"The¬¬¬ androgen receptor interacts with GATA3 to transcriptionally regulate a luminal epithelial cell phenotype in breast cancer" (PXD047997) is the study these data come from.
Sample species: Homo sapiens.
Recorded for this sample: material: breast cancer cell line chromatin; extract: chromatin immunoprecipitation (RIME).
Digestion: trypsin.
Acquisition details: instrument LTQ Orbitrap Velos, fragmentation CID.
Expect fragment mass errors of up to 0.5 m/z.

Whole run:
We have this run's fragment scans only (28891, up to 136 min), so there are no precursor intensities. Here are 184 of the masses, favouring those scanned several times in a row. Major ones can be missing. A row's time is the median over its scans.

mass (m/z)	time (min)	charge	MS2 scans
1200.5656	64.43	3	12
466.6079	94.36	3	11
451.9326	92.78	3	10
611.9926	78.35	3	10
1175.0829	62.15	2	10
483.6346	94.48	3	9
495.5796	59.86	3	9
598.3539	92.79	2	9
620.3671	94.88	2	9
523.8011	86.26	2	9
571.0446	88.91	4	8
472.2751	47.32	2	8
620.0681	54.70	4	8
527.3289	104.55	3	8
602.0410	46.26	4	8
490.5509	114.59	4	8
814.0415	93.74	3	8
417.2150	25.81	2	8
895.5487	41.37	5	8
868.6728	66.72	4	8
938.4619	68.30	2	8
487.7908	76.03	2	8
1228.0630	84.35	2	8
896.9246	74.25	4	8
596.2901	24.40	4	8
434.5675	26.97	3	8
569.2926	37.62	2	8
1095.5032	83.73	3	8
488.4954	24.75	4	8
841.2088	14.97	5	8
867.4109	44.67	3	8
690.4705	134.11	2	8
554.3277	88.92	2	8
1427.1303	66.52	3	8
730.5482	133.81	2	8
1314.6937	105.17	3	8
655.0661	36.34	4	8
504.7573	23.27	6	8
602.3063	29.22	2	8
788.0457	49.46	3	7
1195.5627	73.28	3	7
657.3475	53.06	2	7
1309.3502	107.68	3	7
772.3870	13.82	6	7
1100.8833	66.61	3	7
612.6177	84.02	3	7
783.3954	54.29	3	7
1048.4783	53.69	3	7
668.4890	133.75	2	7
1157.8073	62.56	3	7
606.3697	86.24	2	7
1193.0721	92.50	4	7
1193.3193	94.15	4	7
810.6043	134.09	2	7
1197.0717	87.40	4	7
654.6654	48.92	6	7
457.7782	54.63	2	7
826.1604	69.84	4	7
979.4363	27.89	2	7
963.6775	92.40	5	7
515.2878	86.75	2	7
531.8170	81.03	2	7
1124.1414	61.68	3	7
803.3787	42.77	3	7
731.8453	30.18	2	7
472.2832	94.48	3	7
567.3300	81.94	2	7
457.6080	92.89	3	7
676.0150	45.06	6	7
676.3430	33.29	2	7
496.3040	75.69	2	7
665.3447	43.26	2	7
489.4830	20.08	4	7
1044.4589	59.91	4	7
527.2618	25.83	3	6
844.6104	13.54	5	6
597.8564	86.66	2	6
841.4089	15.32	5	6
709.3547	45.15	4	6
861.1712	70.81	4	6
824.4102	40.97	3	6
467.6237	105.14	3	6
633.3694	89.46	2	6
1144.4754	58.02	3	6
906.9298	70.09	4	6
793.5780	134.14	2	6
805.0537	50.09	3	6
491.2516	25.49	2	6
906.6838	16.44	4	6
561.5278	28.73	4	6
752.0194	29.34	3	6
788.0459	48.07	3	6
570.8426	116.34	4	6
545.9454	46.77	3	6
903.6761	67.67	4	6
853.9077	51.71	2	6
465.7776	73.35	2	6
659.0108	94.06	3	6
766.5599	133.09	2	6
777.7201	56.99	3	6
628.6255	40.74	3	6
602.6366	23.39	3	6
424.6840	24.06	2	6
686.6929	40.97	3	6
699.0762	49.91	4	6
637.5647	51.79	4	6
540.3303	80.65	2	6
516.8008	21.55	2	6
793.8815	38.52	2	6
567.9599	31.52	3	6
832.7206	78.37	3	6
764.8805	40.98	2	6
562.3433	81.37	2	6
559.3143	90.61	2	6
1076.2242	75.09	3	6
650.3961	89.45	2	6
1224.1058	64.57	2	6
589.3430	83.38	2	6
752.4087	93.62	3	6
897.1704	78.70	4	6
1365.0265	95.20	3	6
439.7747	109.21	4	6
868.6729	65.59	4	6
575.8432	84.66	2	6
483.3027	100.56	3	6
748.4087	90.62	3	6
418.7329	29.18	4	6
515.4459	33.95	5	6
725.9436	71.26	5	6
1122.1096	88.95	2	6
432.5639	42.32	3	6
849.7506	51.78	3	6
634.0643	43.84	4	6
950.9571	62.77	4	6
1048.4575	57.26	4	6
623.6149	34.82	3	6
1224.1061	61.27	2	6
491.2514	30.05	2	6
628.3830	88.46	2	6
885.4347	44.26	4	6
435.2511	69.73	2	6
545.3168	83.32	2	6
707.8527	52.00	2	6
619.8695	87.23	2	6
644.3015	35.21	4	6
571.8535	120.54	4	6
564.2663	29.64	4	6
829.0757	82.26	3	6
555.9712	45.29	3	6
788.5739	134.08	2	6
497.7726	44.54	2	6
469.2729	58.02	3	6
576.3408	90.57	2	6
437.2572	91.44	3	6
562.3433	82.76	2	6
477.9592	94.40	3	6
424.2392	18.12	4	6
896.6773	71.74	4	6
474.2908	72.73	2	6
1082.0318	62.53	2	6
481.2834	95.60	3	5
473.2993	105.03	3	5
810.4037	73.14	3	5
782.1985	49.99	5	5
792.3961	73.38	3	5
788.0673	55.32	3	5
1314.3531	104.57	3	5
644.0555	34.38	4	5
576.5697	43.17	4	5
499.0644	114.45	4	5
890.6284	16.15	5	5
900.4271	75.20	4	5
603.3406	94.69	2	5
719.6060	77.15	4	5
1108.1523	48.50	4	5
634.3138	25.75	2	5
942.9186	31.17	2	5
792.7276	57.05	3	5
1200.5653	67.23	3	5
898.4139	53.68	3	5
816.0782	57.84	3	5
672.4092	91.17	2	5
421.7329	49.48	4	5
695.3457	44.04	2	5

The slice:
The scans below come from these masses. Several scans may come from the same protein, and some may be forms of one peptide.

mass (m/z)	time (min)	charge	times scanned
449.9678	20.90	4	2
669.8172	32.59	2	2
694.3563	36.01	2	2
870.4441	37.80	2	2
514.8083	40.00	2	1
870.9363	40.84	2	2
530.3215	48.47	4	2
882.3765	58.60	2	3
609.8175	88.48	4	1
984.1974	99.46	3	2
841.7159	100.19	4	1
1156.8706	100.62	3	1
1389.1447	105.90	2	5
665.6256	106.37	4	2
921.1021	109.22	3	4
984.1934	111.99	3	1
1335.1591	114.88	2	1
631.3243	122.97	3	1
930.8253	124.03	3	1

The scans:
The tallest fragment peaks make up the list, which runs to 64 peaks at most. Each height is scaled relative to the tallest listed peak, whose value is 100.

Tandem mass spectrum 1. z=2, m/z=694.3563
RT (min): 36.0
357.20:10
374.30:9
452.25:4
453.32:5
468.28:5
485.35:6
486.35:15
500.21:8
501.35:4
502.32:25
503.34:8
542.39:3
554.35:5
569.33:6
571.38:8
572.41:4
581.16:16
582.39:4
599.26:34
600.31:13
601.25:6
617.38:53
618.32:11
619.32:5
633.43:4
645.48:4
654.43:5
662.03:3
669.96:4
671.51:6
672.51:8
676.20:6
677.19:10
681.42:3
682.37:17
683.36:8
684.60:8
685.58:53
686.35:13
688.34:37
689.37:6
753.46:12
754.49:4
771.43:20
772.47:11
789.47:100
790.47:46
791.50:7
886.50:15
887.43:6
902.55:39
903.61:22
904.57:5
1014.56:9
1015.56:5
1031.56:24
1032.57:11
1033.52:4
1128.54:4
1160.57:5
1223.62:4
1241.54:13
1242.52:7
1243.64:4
What each peak is: 357.20 b4, 374.30 y3, 468.28 b5-H2O, 485.35 y4-NH3, 486.35 b5, 502.32 y4, 503.34 y4 13C, 571.38 a6, 599.26 b6, 617.38 y5, 618.32 y5 13C, 682.37 b7-H2O, 683.36 b7-H2O 13C, 685.58 prec-H2O 2+, 688.34 y6, 689.37 y6 13C, 753.46 b8-H2O, 754.49 b8-H2O 13C, 771.43 b8, 789.47 y7, 790.47 y7 13C, 886.50 b9, 887.43 b9 13C, 902.55 y8, 903.61 y8 13C, 1014.56 b10, 1015.56 b10 13C, 1031.56 y9, 1032.57 y9 13C, 1128.54 b11, 1160.57 y10, 1223.62 b12-H2O, 1241.54 b12, 1242.52 b12 13C
Proposed sequence: VGAEELTADQNLK (confidence 0.99)
From: Ribosomal RNA processing protein 1 homolog A (RRP1, P56182)

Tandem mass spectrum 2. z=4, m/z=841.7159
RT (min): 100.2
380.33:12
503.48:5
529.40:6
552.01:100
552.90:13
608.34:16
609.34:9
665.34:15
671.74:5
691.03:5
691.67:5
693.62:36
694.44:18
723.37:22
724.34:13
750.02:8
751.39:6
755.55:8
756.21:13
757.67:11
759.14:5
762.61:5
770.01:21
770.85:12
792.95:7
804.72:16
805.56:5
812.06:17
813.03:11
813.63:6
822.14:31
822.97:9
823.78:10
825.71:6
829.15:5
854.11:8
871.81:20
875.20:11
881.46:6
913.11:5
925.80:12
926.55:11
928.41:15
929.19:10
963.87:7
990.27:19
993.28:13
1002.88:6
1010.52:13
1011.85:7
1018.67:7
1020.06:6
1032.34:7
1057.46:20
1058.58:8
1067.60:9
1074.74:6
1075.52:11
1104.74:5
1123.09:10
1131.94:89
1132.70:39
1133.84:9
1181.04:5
What each peak is: 529.40 b9 2+, 552.01 y10 2+, 608.34 y11 2+, 691.03 b12 2+, 693.62 y13 2+, 723.37 y6, 724.34 y6 13C, 755.55 b13 2+, 770.01 y21 3+, 812.06 b14 2+, 822.14 y15 2+, 871.81 y16 2+, 925.80 b16 2+ or y25-H2O 3+, 928.41 b8, 990.27 b17 2+, 1018.67 b18 2+, 1057.46 b9, 1058.58 b9 13C, 1075.52 b19 2+, 1131.94 b20 2+
Proposed sequence: LTEVKDELEPLLELVEQGIIPPGKGSQYLR (confidence 0.90)
From: Something about silencing protein 10 (UTP3, Q9NQZ2)

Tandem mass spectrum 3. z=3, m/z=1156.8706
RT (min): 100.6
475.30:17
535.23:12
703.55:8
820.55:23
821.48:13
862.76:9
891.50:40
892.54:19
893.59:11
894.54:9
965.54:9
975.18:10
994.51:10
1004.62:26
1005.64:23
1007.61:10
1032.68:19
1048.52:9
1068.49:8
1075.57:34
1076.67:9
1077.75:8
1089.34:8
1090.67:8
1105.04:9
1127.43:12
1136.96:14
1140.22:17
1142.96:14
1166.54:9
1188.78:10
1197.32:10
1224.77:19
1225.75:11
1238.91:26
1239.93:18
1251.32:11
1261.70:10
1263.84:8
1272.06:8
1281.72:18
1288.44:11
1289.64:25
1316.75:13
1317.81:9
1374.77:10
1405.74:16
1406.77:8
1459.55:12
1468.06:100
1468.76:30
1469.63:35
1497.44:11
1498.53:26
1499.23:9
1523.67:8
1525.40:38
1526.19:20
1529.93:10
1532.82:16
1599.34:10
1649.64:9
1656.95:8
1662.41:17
What each peak is: 475.30 y4, 535.23 b5, 703.55 y13 2+, 820.55 y7, 821.48 y7 13C, 891.50 y8, 892.54 y8 13C, 975.18 b17 2+, 1004.62 y9, 1032.68 b18 2+, 1075.57 y10, 1076.67 y10 13C, 1238.91 y22 2+, 1261.70 y11, 1288.44 y23 2+, 1289.64 b23 2+, 1405.74 y13, 1406.77 y13 13C, 1468.06 y26 2+
Proposed sequence: SADFNPDFVFTEKEGTYDGSWALADVMSQLK (confidence 0.99)
From: Probable ATP-dependent RNA helicase DDX27 (DDX27, Q96GQ7)

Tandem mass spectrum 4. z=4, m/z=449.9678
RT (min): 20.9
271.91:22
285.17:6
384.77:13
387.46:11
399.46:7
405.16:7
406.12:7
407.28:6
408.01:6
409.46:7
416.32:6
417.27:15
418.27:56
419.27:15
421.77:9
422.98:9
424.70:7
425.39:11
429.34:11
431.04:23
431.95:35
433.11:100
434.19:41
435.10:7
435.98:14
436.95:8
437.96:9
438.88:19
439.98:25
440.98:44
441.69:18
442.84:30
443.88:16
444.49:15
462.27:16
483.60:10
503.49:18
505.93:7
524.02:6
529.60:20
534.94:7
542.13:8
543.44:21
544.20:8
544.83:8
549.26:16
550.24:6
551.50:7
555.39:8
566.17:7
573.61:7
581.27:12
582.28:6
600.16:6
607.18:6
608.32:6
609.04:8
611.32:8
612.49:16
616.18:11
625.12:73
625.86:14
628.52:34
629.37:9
What each peak is: 285.17 b2, 418.27 y3, 419.27 y3 13C, 437.96 b7 2+, 462.27 y7 2+ or y11 3+, 543.44 b9 2+, 549.26 y4, 550.24 y4 13C, 581.27 b5-H2O, 625.12 b10 2+, 628.52 y10 2+
Proposed sequence: RQQEGFKPNYMENR (confidence 0.98)
From: Paraspeckle component 1 (PSPC1, Q8WXF1)

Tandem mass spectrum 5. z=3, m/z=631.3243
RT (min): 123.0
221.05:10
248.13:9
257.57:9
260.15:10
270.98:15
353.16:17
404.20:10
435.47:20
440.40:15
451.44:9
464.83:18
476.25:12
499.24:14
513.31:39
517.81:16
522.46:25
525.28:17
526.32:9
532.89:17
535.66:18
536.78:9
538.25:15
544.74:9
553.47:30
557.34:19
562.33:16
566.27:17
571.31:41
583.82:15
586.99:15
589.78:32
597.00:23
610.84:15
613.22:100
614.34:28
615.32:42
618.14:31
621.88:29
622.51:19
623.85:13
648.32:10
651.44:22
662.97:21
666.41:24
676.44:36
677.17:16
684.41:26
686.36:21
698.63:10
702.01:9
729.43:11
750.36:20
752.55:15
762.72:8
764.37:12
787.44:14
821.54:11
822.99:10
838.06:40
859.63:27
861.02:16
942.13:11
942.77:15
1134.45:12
What each peak is: 435.47 y3, 513.31 b5, 522.46 y4, 651.44 y5, 729.43 b14 2+, 750.36 y6, 821.54 y7, 838.06 y15-H2O 2+, 859.63 b16 2+
Proposed sequence: AQEALNAMIEAVESFLR (confidence 0.99)
From: Pleckstrin homology domain-containing family G member 6 (PLEKHG6, Q3KR16)

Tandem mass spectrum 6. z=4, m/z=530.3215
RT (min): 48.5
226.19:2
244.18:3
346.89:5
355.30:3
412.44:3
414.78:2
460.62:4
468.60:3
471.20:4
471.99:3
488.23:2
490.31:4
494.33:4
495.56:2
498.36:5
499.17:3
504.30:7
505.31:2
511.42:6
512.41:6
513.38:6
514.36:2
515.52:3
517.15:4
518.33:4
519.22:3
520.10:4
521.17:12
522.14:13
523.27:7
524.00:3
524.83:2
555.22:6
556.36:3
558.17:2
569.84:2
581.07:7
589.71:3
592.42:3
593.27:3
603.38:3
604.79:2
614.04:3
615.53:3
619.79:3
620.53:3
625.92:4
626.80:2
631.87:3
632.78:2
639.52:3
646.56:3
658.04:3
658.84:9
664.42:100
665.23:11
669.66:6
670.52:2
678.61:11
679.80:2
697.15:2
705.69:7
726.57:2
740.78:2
What each peak is: 244.18 y2, 511.42 y5, 664.42 y18 3+, 726.57 y7
Proposed sequence: KPLRVDLILENTSKVPAPK (confidence 0.99)
From: Ribosome biogenesis protein NOP53 (NOP53, Q9NZM5)

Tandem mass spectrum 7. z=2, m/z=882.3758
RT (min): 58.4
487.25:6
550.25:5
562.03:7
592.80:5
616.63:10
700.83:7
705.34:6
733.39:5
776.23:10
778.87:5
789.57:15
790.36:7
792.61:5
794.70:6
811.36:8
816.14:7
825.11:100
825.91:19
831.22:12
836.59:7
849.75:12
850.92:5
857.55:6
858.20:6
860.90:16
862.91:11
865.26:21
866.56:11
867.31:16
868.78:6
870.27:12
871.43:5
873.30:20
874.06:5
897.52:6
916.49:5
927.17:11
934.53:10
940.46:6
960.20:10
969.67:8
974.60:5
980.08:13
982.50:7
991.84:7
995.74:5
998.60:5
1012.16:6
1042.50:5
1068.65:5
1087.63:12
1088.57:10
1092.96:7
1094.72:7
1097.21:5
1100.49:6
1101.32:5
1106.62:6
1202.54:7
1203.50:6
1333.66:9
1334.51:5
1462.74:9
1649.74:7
What each peak is: 616.63 b5, 776.23 y7, 1087.63 b9, 1088.57 b9 13C, 1202.54 b10, 1203.50 b10 13C, 1333.66 b11, 1334.51 b11 13C, 1462.74 b12
Proposed sequence: M[Oxidation]VQQLQEDVDMEDAP (confidence 0.90)
From: Probable ribosome biogenesis protein RLP24 (RSL24D1, Q9UHA3)

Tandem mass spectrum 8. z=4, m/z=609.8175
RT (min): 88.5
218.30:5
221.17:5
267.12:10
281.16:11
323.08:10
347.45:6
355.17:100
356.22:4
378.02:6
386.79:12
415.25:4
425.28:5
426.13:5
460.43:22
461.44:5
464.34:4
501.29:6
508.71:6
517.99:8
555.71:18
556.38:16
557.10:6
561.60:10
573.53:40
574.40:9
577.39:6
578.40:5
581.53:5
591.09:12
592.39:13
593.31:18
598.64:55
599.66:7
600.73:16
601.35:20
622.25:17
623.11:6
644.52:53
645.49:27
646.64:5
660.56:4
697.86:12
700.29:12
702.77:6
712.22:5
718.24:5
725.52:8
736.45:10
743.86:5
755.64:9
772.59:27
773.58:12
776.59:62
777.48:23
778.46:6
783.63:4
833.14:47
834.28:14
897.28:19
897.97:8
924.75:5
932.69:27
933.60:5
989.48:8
What each peak is: 218.30 y2, 323.08 y6 2+, 347.45 y3, 386.79 y7 2+, 460.43 y4, 461.44 y4 13C, 573.53 y5, 574.40 y5 13C, 598.64 b15 3+, 622.25 b16 3+, 644.52 y6, 645.49 y6 13C, 712.22 b12 2+, 736.45 y19 3+, 755.64 y7-NH3, 772.59 y7, 773.58 y7 13C, 776.59 b13 2+, 833.14 b14 2+, 897.28 b15 2+, 932.69 b16 2+, 989.48 b17 2+
Proposed sequence: VMFHSFVSKTEEELQAILEAK (confidence 0.99)
From: Suppressor of SWI4 1 homolog (PPAN, Q9NQ55)

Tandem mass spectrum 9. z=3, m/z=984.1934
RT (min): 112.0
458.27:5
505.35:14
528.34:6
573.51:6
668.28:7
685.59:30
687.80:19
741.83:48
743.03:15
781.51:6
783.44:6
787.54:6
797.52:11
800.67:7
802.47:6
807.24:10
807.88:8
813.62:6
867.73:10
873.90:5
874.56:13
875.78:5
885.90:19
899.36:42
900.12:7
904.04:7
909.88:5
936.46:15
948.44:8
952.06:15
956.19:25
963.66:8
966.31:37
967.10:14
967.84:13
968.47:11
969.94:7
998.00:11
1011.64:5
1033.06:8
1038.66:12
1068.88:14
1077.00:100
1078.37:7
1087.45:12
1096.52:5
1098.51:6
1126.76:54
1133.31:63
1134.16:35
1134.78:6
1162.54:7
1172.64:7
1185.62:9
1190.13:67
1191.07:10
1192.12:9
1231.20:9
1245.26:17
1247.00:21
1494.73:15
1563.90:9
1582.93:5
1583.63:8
What each peak is: 458.27 y4, 668.28 b6-NH3, 685.59 y12 2+, 741.83 y13 2+, 781.51 b7-NH3, 787.54 y7, 797.52 y14-H2O 2+, 874.56 y22 3+, 899.36 y15 2+, 956.19 y16 2+, 1033.06 b17 2+, 1077.00 y18 2+, 1133.31 y19 2+, 1190.13 y20 2+, 1247.00 y21 2+ or b21 2+, 1563.90 b13-H2O
Proposed sequence: DNTQLLINQLWQ[Deamidated]LPTERVEEAIVAR (confidence 0.65) / DN[Deamidated]TQLLINQLWQLPTERVEEAIVAR (confidence 0.10) / DNTQLLIN[Deamidated]QLWQLPTERVEEAIVAR (confidence 0.05)
The peaks do not settle the modification site.
From: Ribosome biogenesis regulatory protein homolog (RRS1, Q15050), if the peptide is right

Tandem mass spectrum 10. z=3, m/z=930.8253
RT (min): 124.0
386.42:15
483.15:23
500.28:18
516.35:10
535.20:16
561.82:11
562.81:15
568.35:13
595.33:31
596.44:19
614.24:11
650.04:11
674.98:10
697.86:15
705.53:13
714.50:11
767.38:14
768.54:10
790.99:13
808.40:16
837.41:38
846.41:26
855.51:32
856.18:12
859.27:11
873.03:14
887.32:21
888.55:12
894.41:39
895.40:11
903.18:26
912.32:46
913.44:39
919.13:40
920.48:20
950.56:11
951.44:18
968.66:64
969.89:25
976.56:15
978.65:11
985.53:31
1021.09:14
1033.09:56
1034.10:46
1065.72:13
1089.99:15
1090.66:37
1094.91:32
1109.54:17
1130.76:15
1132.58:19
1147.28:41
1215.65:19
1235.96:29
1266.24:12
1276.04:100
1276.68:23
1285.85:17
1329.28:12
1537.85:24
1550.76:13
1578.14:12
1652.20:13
What each peak is: 500.28 b4, 561.82 y11 2+, 568.35 y6-H2O, 595.33 b5-H2O, 674.98 y13 2+, 714.50 y7, 855.51 b7 or y16 2+, 912.32 y17 2+, 950.56 b8-H2O, 968.66 b8 or y18 2+, 985.53 y10, 1033.09 y19 2+, 1089.99 y20 2+, 1235.96 b22-H2O 2+ or y12, 1266.24 y23-H2O 2+, 1537.85 b13-H2O
Proposed sequence: QIEELLELLMTEILHPSSQAPN[Deamidated]GVK (confidence 0.75) / QIEELLELLMTEILHPSSQ[Deamidated]APNGVK (confidence 0.05)
The peaks do not settle the modification site.
From: Ribosomal RNA processing protein 1 homolog A (RRP1, P56182)

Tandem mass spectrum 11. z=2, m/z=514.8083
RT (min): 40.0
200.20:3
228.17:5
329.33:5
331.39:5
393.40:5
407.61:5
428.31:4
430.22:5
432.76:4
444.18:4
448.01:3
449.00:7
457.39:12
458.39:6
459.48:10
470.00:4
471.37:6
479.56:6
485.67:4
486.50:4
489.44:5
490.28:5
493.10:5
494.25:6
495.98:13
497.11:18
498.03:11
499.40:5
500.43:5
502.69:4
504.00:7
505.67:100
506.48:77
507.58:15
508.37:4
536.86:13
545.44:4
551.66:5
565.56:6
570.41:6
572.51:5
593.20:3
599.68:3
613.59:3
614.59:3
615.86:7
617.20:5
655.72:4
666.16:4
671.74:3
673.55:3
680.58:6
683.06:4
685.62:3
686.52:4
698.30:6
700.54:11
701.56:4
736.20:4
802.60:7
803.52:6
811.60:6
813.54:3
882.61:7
What each peak is: 200.20 y2-H2O, 329.33 b4, 331.39 y3, 457.39 b5, 459.48 y4, 505.67 prec-H2O 2+, 570.41 b6, 572.51 y5, 700.54 y6, 701.56 y6 13C, 811.60 b8, 813.54 y7, 882.61 b9
Proposed sequence: GGTLQIQLAK (confidence 0.99)
From: Nucleolar protein 8 (NOL8, Q76FK4)

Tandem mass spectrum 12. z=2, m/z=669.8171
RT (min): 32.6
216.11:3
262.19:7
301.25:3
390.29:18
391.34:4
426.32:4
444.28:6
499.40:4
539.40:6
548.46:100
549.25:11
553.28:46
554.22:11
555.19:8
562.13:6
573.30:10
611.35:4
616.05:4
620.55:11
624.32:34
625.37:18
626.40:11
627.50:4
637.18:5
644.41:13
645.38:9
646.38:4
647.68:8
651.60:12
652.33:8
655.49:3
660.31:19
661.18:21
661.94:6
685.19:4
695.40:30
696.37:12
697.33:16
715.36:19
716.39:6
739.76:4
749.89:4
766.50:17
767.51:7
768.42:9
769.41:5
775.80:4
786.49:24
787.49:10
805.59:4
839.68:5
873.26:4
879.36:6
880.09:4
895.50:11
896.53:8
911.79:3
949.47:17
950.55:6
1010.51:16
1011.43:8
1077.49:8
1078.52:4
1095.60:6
What each peak is: 216.11 b3, 262.19 y2, 301.25 a4, 390.29 y3, 391.34 y3 13C, 426.32 b5-H2O, 444.28 b5, 553.28 y4, 554.22 y4 13C, 573.30 b6, 624.32 y5, 625.37 y5 13C, 644.41 b7, 661.18 prec-H2O 2+, 695.40 y6, 696.37 y6 13C, 697.33 b8-H2O, 715.36 b8, 716.39 b8 13C, 766.50 y7, 767.51 y7 13C, 768.42 b9-H2O, 769.41 b9-H2O 13C, 786.49 b9, 787.49 b9 13C, 895.50 y8, 896.53 y8 13C, 949.47 b10, 950.55 b10 13C, 1010.51 y9, 1011.43 y9 13C, 1077.49 b11, 1078.52 b11 13C
Proposed sequence: SGALDEAAAYQSR (confidence 0.99)
From: Androgen receptor (AR, P10275)

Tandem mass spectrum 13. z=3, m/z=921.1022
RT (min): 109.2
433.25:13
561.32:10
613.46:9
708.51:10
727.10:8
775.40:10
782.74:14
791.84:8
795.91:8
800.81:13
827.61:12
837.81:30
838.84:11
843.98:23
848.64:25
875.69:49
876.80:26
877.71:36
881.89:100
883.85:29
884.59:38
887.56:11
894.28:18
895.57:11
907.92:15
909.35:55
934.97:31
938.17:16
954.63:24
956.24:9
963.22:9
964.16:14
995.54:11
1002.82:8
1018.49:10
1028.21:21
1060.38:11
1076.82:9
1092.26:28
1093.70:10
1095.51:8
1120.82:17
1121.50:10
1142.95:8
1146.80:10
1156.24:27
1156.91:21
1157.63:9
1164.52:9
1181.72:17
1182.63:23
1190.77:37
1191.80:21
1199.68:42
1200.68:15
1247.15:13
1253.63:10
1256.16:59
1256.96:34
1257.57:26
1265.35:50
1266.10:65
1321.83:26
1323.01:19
What each peak is: 433.25 y4-H2O, 561.32 y6-H2O, 708.51 y7, 727.10 b13 2+, 848.64 b15 2+, 883.85 b16 2+, 887.56 b8, 894.28 y9, 938.17 y18 2+, 963.22 b18 2+, 995.54 y10, 1092.26 b20 2+, 1120.82 b21 2+, 1156.24 b22 2+, 1190.77 b23-H2O 2+, 1199.68 b23 2+, 1256.16 b24-H2O 2+, 1265.35 b24 2+, 1321.83 b25 2+
Proposed sequence: ISLAEMLEDLHISQDATGEEGASMLT (confidence 0.99)
From: 60S ribosomal export protein NMD3 (NMD3, Q96D46)

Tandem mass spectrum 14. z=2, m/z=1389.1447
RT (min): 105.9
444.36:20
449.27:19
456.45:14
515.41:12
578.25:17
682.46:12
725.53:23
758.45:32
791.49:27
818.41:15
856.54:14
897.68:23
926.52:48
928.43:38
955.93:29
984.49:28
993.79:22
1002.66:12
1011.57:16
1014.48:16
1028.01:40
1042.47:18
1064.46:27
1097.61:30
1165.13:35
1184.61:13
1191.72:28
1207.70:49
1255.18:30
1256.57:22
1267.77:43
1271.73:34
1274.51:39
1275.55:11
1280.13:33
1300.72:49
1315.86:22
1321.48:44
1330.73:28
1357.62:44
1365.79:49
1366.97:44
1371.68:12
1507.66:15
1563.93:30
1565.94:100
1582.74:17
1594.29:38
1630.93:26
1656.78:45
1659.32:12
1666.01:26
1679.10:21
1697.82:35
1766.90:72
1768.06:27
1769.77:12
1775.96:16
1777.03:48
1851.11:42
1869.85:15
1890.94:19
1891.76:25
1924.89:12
What each peak is: 449.27 y4-H2O, 758.45 b7, 984.49 b9-H2O, 1002.66 b9, 1011.57 y10, 1064.46 y11-H2O, 1097.61 b10-H2O, 1365.79 b12, 1366.97 b12 13C, 1507.66 y15-H2O, 1563.93 b14-NH3, 1766.90 b16, 1768.06 b16 13C, 1775.96 y17, 1890.94 y18, 1891.76 y18 13C, 1924.89 b18
Proposed sequence: ISLAEMLEDLHISQDATGEEGASM[Oxidation]LT (confidence 0.60)
From: 60S ribosomal export protein NMD3 (NMD3, Q96D46), if the peptide is right

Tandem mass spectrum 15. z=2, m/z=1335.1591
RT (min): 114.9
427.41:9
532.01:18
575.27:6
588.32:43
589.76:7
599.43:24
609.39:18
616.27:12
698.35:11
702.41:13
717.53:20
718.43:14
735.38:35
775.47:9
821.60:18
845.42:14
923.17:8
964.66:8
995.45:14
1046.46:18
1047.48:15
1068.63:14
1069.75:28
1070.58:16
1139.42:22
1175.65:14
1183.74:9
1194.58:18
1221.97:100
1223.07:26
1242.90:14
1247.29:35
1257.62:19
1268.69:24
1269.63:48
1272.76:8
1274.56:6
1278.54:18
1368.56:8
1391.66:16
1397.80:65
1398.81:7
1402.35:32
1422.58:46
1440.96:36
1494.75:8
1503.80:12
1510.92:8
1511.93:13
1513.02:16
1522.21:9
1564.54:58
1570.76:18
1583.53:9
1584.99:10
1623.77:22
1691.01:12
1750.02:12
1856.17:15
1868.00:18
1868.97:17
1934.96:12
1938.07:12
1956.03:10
What each peak is: 588.32 y5, 599.43 b5-NH3, 616.27 b5, 698.35 b6-NH3, 735.38 y6, 1046.46 b9, 1047.48 b9 13C, 1068.63 y9, 1139.42 y10, 1221.97 y21 2+, 1268.69 y11, 1272.76 b11, 1278.54 y22 2+, 1397.80 y12, 1398.81 y12 13C, 1510.92 y13, 1623.77 y14, 1868.00 y16, 1868.97 y16 13C, 1934.96 b17
Proposed sequence: NLPQYVSN[Deamidated]ELLEEAFSVFGQVER (confidence 0.95)
From: Non-POU domain-containing octamer-binding protein (NONO, Q15233)

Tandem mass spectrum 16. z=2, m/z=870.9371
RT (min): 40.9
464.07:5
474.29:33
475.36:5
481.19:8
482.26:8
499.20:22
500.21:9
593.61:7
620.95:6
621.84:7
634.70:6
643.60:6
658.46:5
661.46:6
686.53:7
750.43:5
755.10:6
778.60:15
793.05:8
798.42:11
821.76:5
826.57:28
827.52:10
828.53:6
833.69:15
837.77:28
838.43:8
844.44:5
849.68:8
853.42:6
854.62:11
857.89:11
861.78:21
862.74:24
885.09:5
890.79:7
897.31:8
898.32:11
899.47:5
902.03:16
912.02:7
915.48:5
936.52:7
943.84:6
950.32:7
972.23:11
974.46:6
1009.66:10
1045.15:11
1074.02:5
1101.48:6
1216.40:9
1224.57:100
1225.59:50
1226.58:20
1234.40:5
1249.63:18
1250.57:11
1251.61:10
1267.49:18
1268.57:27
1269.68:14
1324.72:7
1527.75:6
What each peak is: 474.29 y4, 475.36 y4 13C, 499.20 b5-H2O, 658.46 y6, 826.57 y8, 827.52 y8 13C, 844.44 b8, 861.78 prec-H2O 2+, 862.74 prec-NH3 2+, 897.31 b9-H2O or y9, 898.32 b9-NH3, 899.47 b9-NH3 13C, 915.48 b9, 1224.57 y12, 1225.59 y12 13C, 1249.63 b13-H2O, 1267.49 b13
Proposed sequence: NTN[Deamidated]SVPETAPAAIPETK (confidence 0.45) / N[Deamidated]TNSVPETAPAAIPETK (confidence 0.35)
The peaks do not settle the modification site.
From: Double-stranded RNA-specific adenosine deaminase (ADAR, P55265), if the peptide is right

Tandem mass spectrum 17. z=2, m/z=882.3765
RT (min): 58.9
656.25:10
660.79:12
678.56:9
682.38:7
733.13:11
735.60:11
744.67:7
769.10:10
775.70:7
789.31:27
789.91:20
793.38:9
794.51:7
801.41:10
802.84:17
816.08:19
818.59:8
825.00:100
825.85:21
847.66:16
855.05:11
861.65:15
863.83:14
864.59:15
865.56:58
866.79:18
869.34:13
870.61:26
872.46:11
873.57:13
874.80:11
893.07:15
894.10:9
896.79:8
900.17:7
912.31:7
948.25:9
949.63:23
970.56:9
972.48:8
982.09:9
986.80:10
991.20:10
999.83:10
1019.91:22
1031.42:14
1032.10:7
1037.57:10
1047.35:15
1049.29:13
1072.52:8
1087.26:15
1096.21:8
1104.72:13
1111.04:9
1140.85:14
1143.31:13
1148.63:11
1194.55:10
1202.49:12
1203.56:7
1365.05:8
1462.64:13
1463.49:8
The same precursor as scan 7. Recurring here: that scan's b9, b10 and b12.
What each peak is: 873.57 prec-H2O 2+, 1087.26 b9, 1202.49 b10, 1203.56 b10 13C, 1462.64 b12, 1463.49 b12 13C
Proposed sequence: M[Oxidation]VQQLQEDVDMEDAP (confidence 0.90)
From: Probable ribosome biogenesis protein RLP24 (RSL24D1, Q9UHA3)

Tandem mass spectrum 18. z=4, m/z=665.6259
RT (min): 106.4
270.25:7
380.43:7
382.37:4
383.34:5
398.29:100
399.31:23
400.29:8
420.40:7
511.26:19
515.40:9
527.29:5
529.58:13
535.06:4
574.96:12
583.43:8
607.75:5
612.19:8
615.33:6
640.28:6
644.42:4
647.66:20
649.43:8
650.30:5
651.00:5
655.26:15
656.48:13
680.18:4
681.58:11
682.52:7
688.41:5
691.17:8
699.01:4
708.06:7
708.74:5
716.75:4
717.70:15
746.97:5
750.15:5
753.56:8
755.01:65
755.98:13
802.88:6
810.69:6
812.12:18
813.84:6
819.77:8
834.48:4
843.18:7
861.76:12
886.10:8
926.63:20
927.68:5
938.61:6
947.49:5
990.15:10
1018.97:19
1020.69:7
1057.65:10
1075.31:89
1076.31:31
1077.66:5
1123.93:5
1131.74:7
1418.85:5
Compared with scan 2, this peptide measures about 704.36 Da lighter. The peaks in common include scan 2's b9, b9 2+, b12 2+, b14 2+, b17 2+, b18 2+, b19 2+ and b20 2+.
What each peak is: 398.29 y4, 399.31 y4 13C, 511.26 y5, 529.58 b9 2+, 681.58 y7, 691.17 b12 2+, 753.56 y14 2+, 755.01 b13 2+ or b20 3+, 812.12 b14 2+, 861.76 b15 2+, 938.61 y9, 990.15 b17 2+, 1018.97 b18 2+, 1020.69 y10-NH3, 1057.65 b9, 1075.31 b19 2+, 1131.74 b20 2+
Proposed sequence: LTEVKDELEPLLELVEQGIIPPGK (confidence 0.90)
From: Something about silencing protein 10 (UTP3, Q9NQZ2)

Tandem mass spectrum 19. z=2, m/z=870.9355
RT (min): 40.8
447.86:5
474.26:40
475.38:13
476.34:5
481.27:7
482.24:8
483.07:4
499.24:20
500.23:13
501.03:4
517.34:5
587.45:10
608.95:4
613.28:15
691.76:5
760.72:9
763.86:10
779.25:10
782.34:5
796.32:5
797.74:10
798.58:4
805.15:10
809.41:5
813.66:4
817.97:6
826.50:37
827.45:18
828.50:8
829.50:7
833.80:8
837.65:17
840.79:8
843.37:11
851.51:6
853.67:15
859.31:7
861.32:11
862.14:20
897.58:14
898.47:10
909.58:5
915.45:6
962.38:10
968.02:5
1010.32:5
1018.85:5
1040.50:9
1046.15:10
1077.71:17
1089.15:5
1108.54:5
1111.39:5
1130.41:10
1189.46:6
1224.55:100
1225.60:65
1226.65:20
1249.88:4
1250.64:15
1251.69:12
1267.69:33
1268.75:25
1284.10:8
What each peak is: 474.26 y4, 475.38 y4 13C, 499.24 b5-H2O, 517.34 b5, 587.45 y5, 805.15 y16-H2O 2+, 809.41 y8-NH3, 826.50 y8, 827.45 y8 13C, 862.14 prec-H2O 2+, 897.58 y9, 915.45 b9, 1224.55 y12, 1225.60 y12 13C, 1250.64 b13-NH3, 1251.69 b13-NH3 13C, 1267.69 b13, 1268.75 b13 13C
Proposed sequence: NTN[Deamidated]SVPETAPAAIPETK (confidence 0.70) / N[Deamidated]TNSVPETAPAAIPETK (confidence 0.20)
The peaks do not settle the modification site.
From: Double-stranded RNA-specific adenosine deaminase (ADAR, P55265)

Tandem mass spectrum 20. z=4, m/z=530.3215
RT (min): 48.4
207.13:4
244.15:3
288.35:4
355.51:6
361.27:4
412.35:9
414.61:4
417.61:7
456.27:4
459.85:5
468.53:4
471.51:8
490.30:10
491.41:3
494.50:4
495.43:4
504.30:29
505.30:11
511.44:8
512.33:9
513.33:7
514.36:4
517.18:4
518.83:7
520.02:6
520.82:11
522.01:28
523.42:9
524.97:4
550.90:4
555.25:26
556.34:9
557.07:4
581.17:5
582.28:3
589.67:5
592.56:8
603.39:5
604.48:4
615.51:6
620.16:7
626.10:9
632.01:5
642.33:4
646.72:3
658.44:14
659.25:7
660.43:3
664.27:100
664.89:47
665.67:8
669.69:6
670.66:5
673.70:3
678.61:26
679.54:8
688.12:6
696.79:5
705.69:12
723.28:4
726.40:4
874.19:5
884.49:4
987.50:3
Same precursor as scan 6 and at about the same time. Shared peaks include that scan's y2, y5, y7 and y18 3+.
What each peak is: 244.15 y2, 412.35 y4, 471.51 y9 2+, 511.44 y5, 524.97 b9 2+, 592.56 y11 2+, 664.27 y18 3+, 705.69 y13 2+, 726.40 y7
Proposed sequence: KPLRVDLILENTSKVPAPK (confidence 0.99)
From: Ribosome biogenesis protein NOP53 (NOP53, Q9NZM5)

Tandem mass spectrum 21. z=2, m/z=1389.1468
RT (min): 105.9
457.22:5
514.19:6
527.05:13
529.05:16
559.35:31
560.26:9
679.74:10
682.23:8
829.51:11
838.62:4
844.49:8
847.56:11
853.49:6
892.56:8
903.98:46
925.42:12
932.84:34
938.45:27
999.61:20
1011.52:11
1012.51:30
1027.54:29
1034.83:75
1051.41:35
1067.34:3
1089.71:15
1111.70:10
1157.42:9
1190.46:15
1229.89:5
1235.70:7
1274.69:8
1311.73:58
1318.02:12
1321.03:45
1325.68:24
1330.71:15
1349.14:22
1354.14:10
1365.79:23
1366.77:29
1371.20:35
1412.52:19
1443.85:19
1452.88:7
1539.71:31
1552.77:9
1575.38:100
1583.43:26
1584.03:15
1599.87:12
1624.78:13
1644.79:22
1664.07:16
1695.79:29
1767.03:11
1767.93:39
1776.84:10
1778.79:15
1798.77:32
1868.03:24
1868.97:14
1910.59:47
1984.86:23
What each peak is: 514.19 b5, 853.49 y8, 892.56 y9-H2O, 1011.52 y10, 1027.54 b19 2+, 1067.34 y20 2+, 1235.70 b11-NH3, 1325.68 y13, 1365.79 b12, 1412.52 y14, 1452.88 b13, 1644.79 y16-H2O, 1695.79 b15, 1767.03 b16, 1868.03 b17, 1868.97 b17 13C
Proposed sequence: ISLAEMLEDLHISQDATGEEGASM[Oxidation]LT (confidence 0.90)
From: 60S ribosomal export protein NMD3 (NMD3, Q96D46)

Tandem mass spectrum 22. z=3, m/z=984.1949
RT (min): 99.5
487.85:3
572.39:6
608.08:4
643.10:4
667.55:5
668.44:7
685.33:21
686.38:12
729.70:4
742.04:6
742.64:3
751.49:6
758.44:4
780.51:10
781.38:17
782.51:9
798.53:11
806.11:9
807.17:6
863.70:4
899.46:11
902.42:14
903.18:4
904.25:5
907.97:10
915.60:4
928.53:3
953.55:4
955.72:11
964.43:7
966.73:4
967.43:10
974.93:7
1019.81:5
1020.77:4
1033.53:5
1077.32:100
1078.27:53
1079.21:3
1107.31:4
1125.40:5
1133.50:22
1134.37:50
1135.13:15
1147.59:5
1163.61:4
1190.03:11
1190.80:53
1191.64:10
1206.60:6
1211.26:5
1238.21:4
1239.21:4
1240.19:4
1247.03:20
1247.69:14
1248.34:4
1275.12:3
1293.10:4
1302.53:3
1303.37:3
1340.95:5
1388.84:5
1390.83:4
What each peak is: 572.39 b5, 685.33 b6 or y12 2+, 742.04 y13 2+, 780.51 b7-H2O, 781.38 b7-NH3, 782.51 b7-NH3 13C, 798.53 b7, 899.46 y15 2+, 907.97 y23 3+, 1077.32 y18 2+, 1133.50 y19 2+, 1190.03 y20 2+, 1247.03 y21 2+ or b21 2+, 1388.84 b24 2+
Proposed sequence: DNTQLLINQLWQ[Deamidated]LPTERVEEAIVAR (confidence 0.40) / DNTQLLIN[Deamidated]QLWQLPTERVEEAIVAR (confidence 0.35) / DNTQLLINQ[Deamidated]LWQLPTERVEEAIVAR (confidence 0.20)
The peaks do not settle the modification site.
From: Ribosome biogenesis regulatory protein homolog (RRS1, Q15050)

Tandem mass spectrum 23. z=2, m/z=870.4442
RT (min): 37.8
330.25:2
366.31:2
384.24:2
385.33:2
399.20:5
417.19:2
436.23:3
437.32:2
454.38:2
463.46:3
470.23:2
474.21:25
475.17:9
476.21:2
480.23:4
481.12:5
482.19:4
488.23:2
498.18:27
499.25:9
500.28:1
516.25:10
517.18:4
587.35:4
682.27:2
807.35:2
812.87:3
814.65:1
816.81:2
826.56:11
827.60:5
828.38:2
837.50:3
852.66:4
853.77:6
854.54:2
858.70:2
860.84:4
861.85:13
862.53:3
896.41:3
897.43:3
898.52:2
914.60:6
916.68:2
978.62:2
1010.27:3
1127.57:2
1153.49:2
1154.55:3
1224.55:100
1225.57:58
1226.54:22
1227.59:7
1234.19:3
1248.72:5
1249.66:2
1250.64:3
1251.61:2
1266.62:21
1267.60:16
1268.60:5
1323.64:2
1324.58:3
What each peak is: 399.20 b4-H2O, 417.19 b4, 474.21 y4, 475.17 y4 13C, 488.23 a5, 498.18 b5-H2O, 516.25 b5, 517.18 b5 13C, 587.35 y5, 826.56 y8, 827.60 y8 13C, 896.41 b9-H2O, 914.60 b9, 1127.57 y11, 1153.49 b12, 1224.55 y12, 1225.57 y12 13C, 1248.72 b13-H2O, 1266.62 b13, 1267.60 b13 13C
Proposed sequence: NTNSVPETAPAAIPETK (confidence 0.99)
From: Double-stranded RNA-specific adenosine deaminase (ADAR, P55265)

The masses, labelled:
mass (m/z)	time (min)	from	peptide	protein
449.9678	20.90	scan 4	RQQEGFKPNYMENR	PSPC1
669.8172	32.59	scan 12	SGALDEAAAYQSR	AR
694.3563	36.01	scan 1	VGAEELTADQNLK	RRP1
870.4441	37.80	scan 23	NTNSVPETAPAAIPETK	ADAR
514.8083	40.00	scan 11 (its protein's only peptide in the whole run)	GGTLQIQLAK	NOL8 (rests on one peptide)
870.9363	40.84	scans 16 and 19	NTN[Deamidated]SVPETAPAAIPETK (site uncertain)	ADAR
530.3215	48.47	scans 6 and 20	KPLRVDLILENTSKVPAPK	NOP53
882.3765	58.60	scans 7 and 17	M[Oxidation]VQQLQEDVDMEDAP	RSL24D1
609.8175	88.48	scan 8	VMFHSFVSKTEEELQAILEAK	PPAN
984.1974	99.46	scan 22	DNTQLLINQLWQ[Deamidated]LPTERVEEAIVAR (site uncertain)	RRS1
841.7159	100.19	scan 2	LTEVKDELEPLLELVEQGIIPPGKGSQYLR	UTP3
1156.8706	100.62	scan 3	SADFNPDFVFTEKEGTYDGSWALADVMSQLK	DDX27
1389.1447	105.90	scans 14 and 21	ISLAEMLEDLHISQDATGEEGASM[Oxidation]LT	NMD3
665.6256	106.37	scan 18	LTEVKDELEPLLELVEQGIIPPGK	UTP3
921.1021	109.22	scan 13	ISLAEMLEDLHISQDATGEEGASMLT	NMD3
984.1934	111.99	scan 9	DNTQLLINQLWQ[Deamidated]LPTERVEEAIVAR (uncertain)	RRS1, if the peptide is right
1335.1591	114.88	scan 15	NLPQYVSN[Deamidated]ELLEEAFSVFGQVER	NONO
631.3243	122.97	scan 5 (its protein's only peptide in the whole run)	AQEALNAMIEAVESFLR	PLEKHG6 (rests on one peptide)
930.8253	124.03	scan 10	QIEELLELLMTEILHPSSQAPN[Deamidated]GVK (site uncertain)	RRP1

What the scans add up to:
- Scans 1 and 10: 2 peptides of Ribosomal RNA processing protein 1 homolog A (RRP1, P56182). These scans cover residues 142-166 and 180-192 of its 461 residues.
- Scans 2 and 18: 2 peptides of Something about silencing protein 10 (UTP3, Q9NQZ2). These scans cover residues 237-266 of its 479 residues.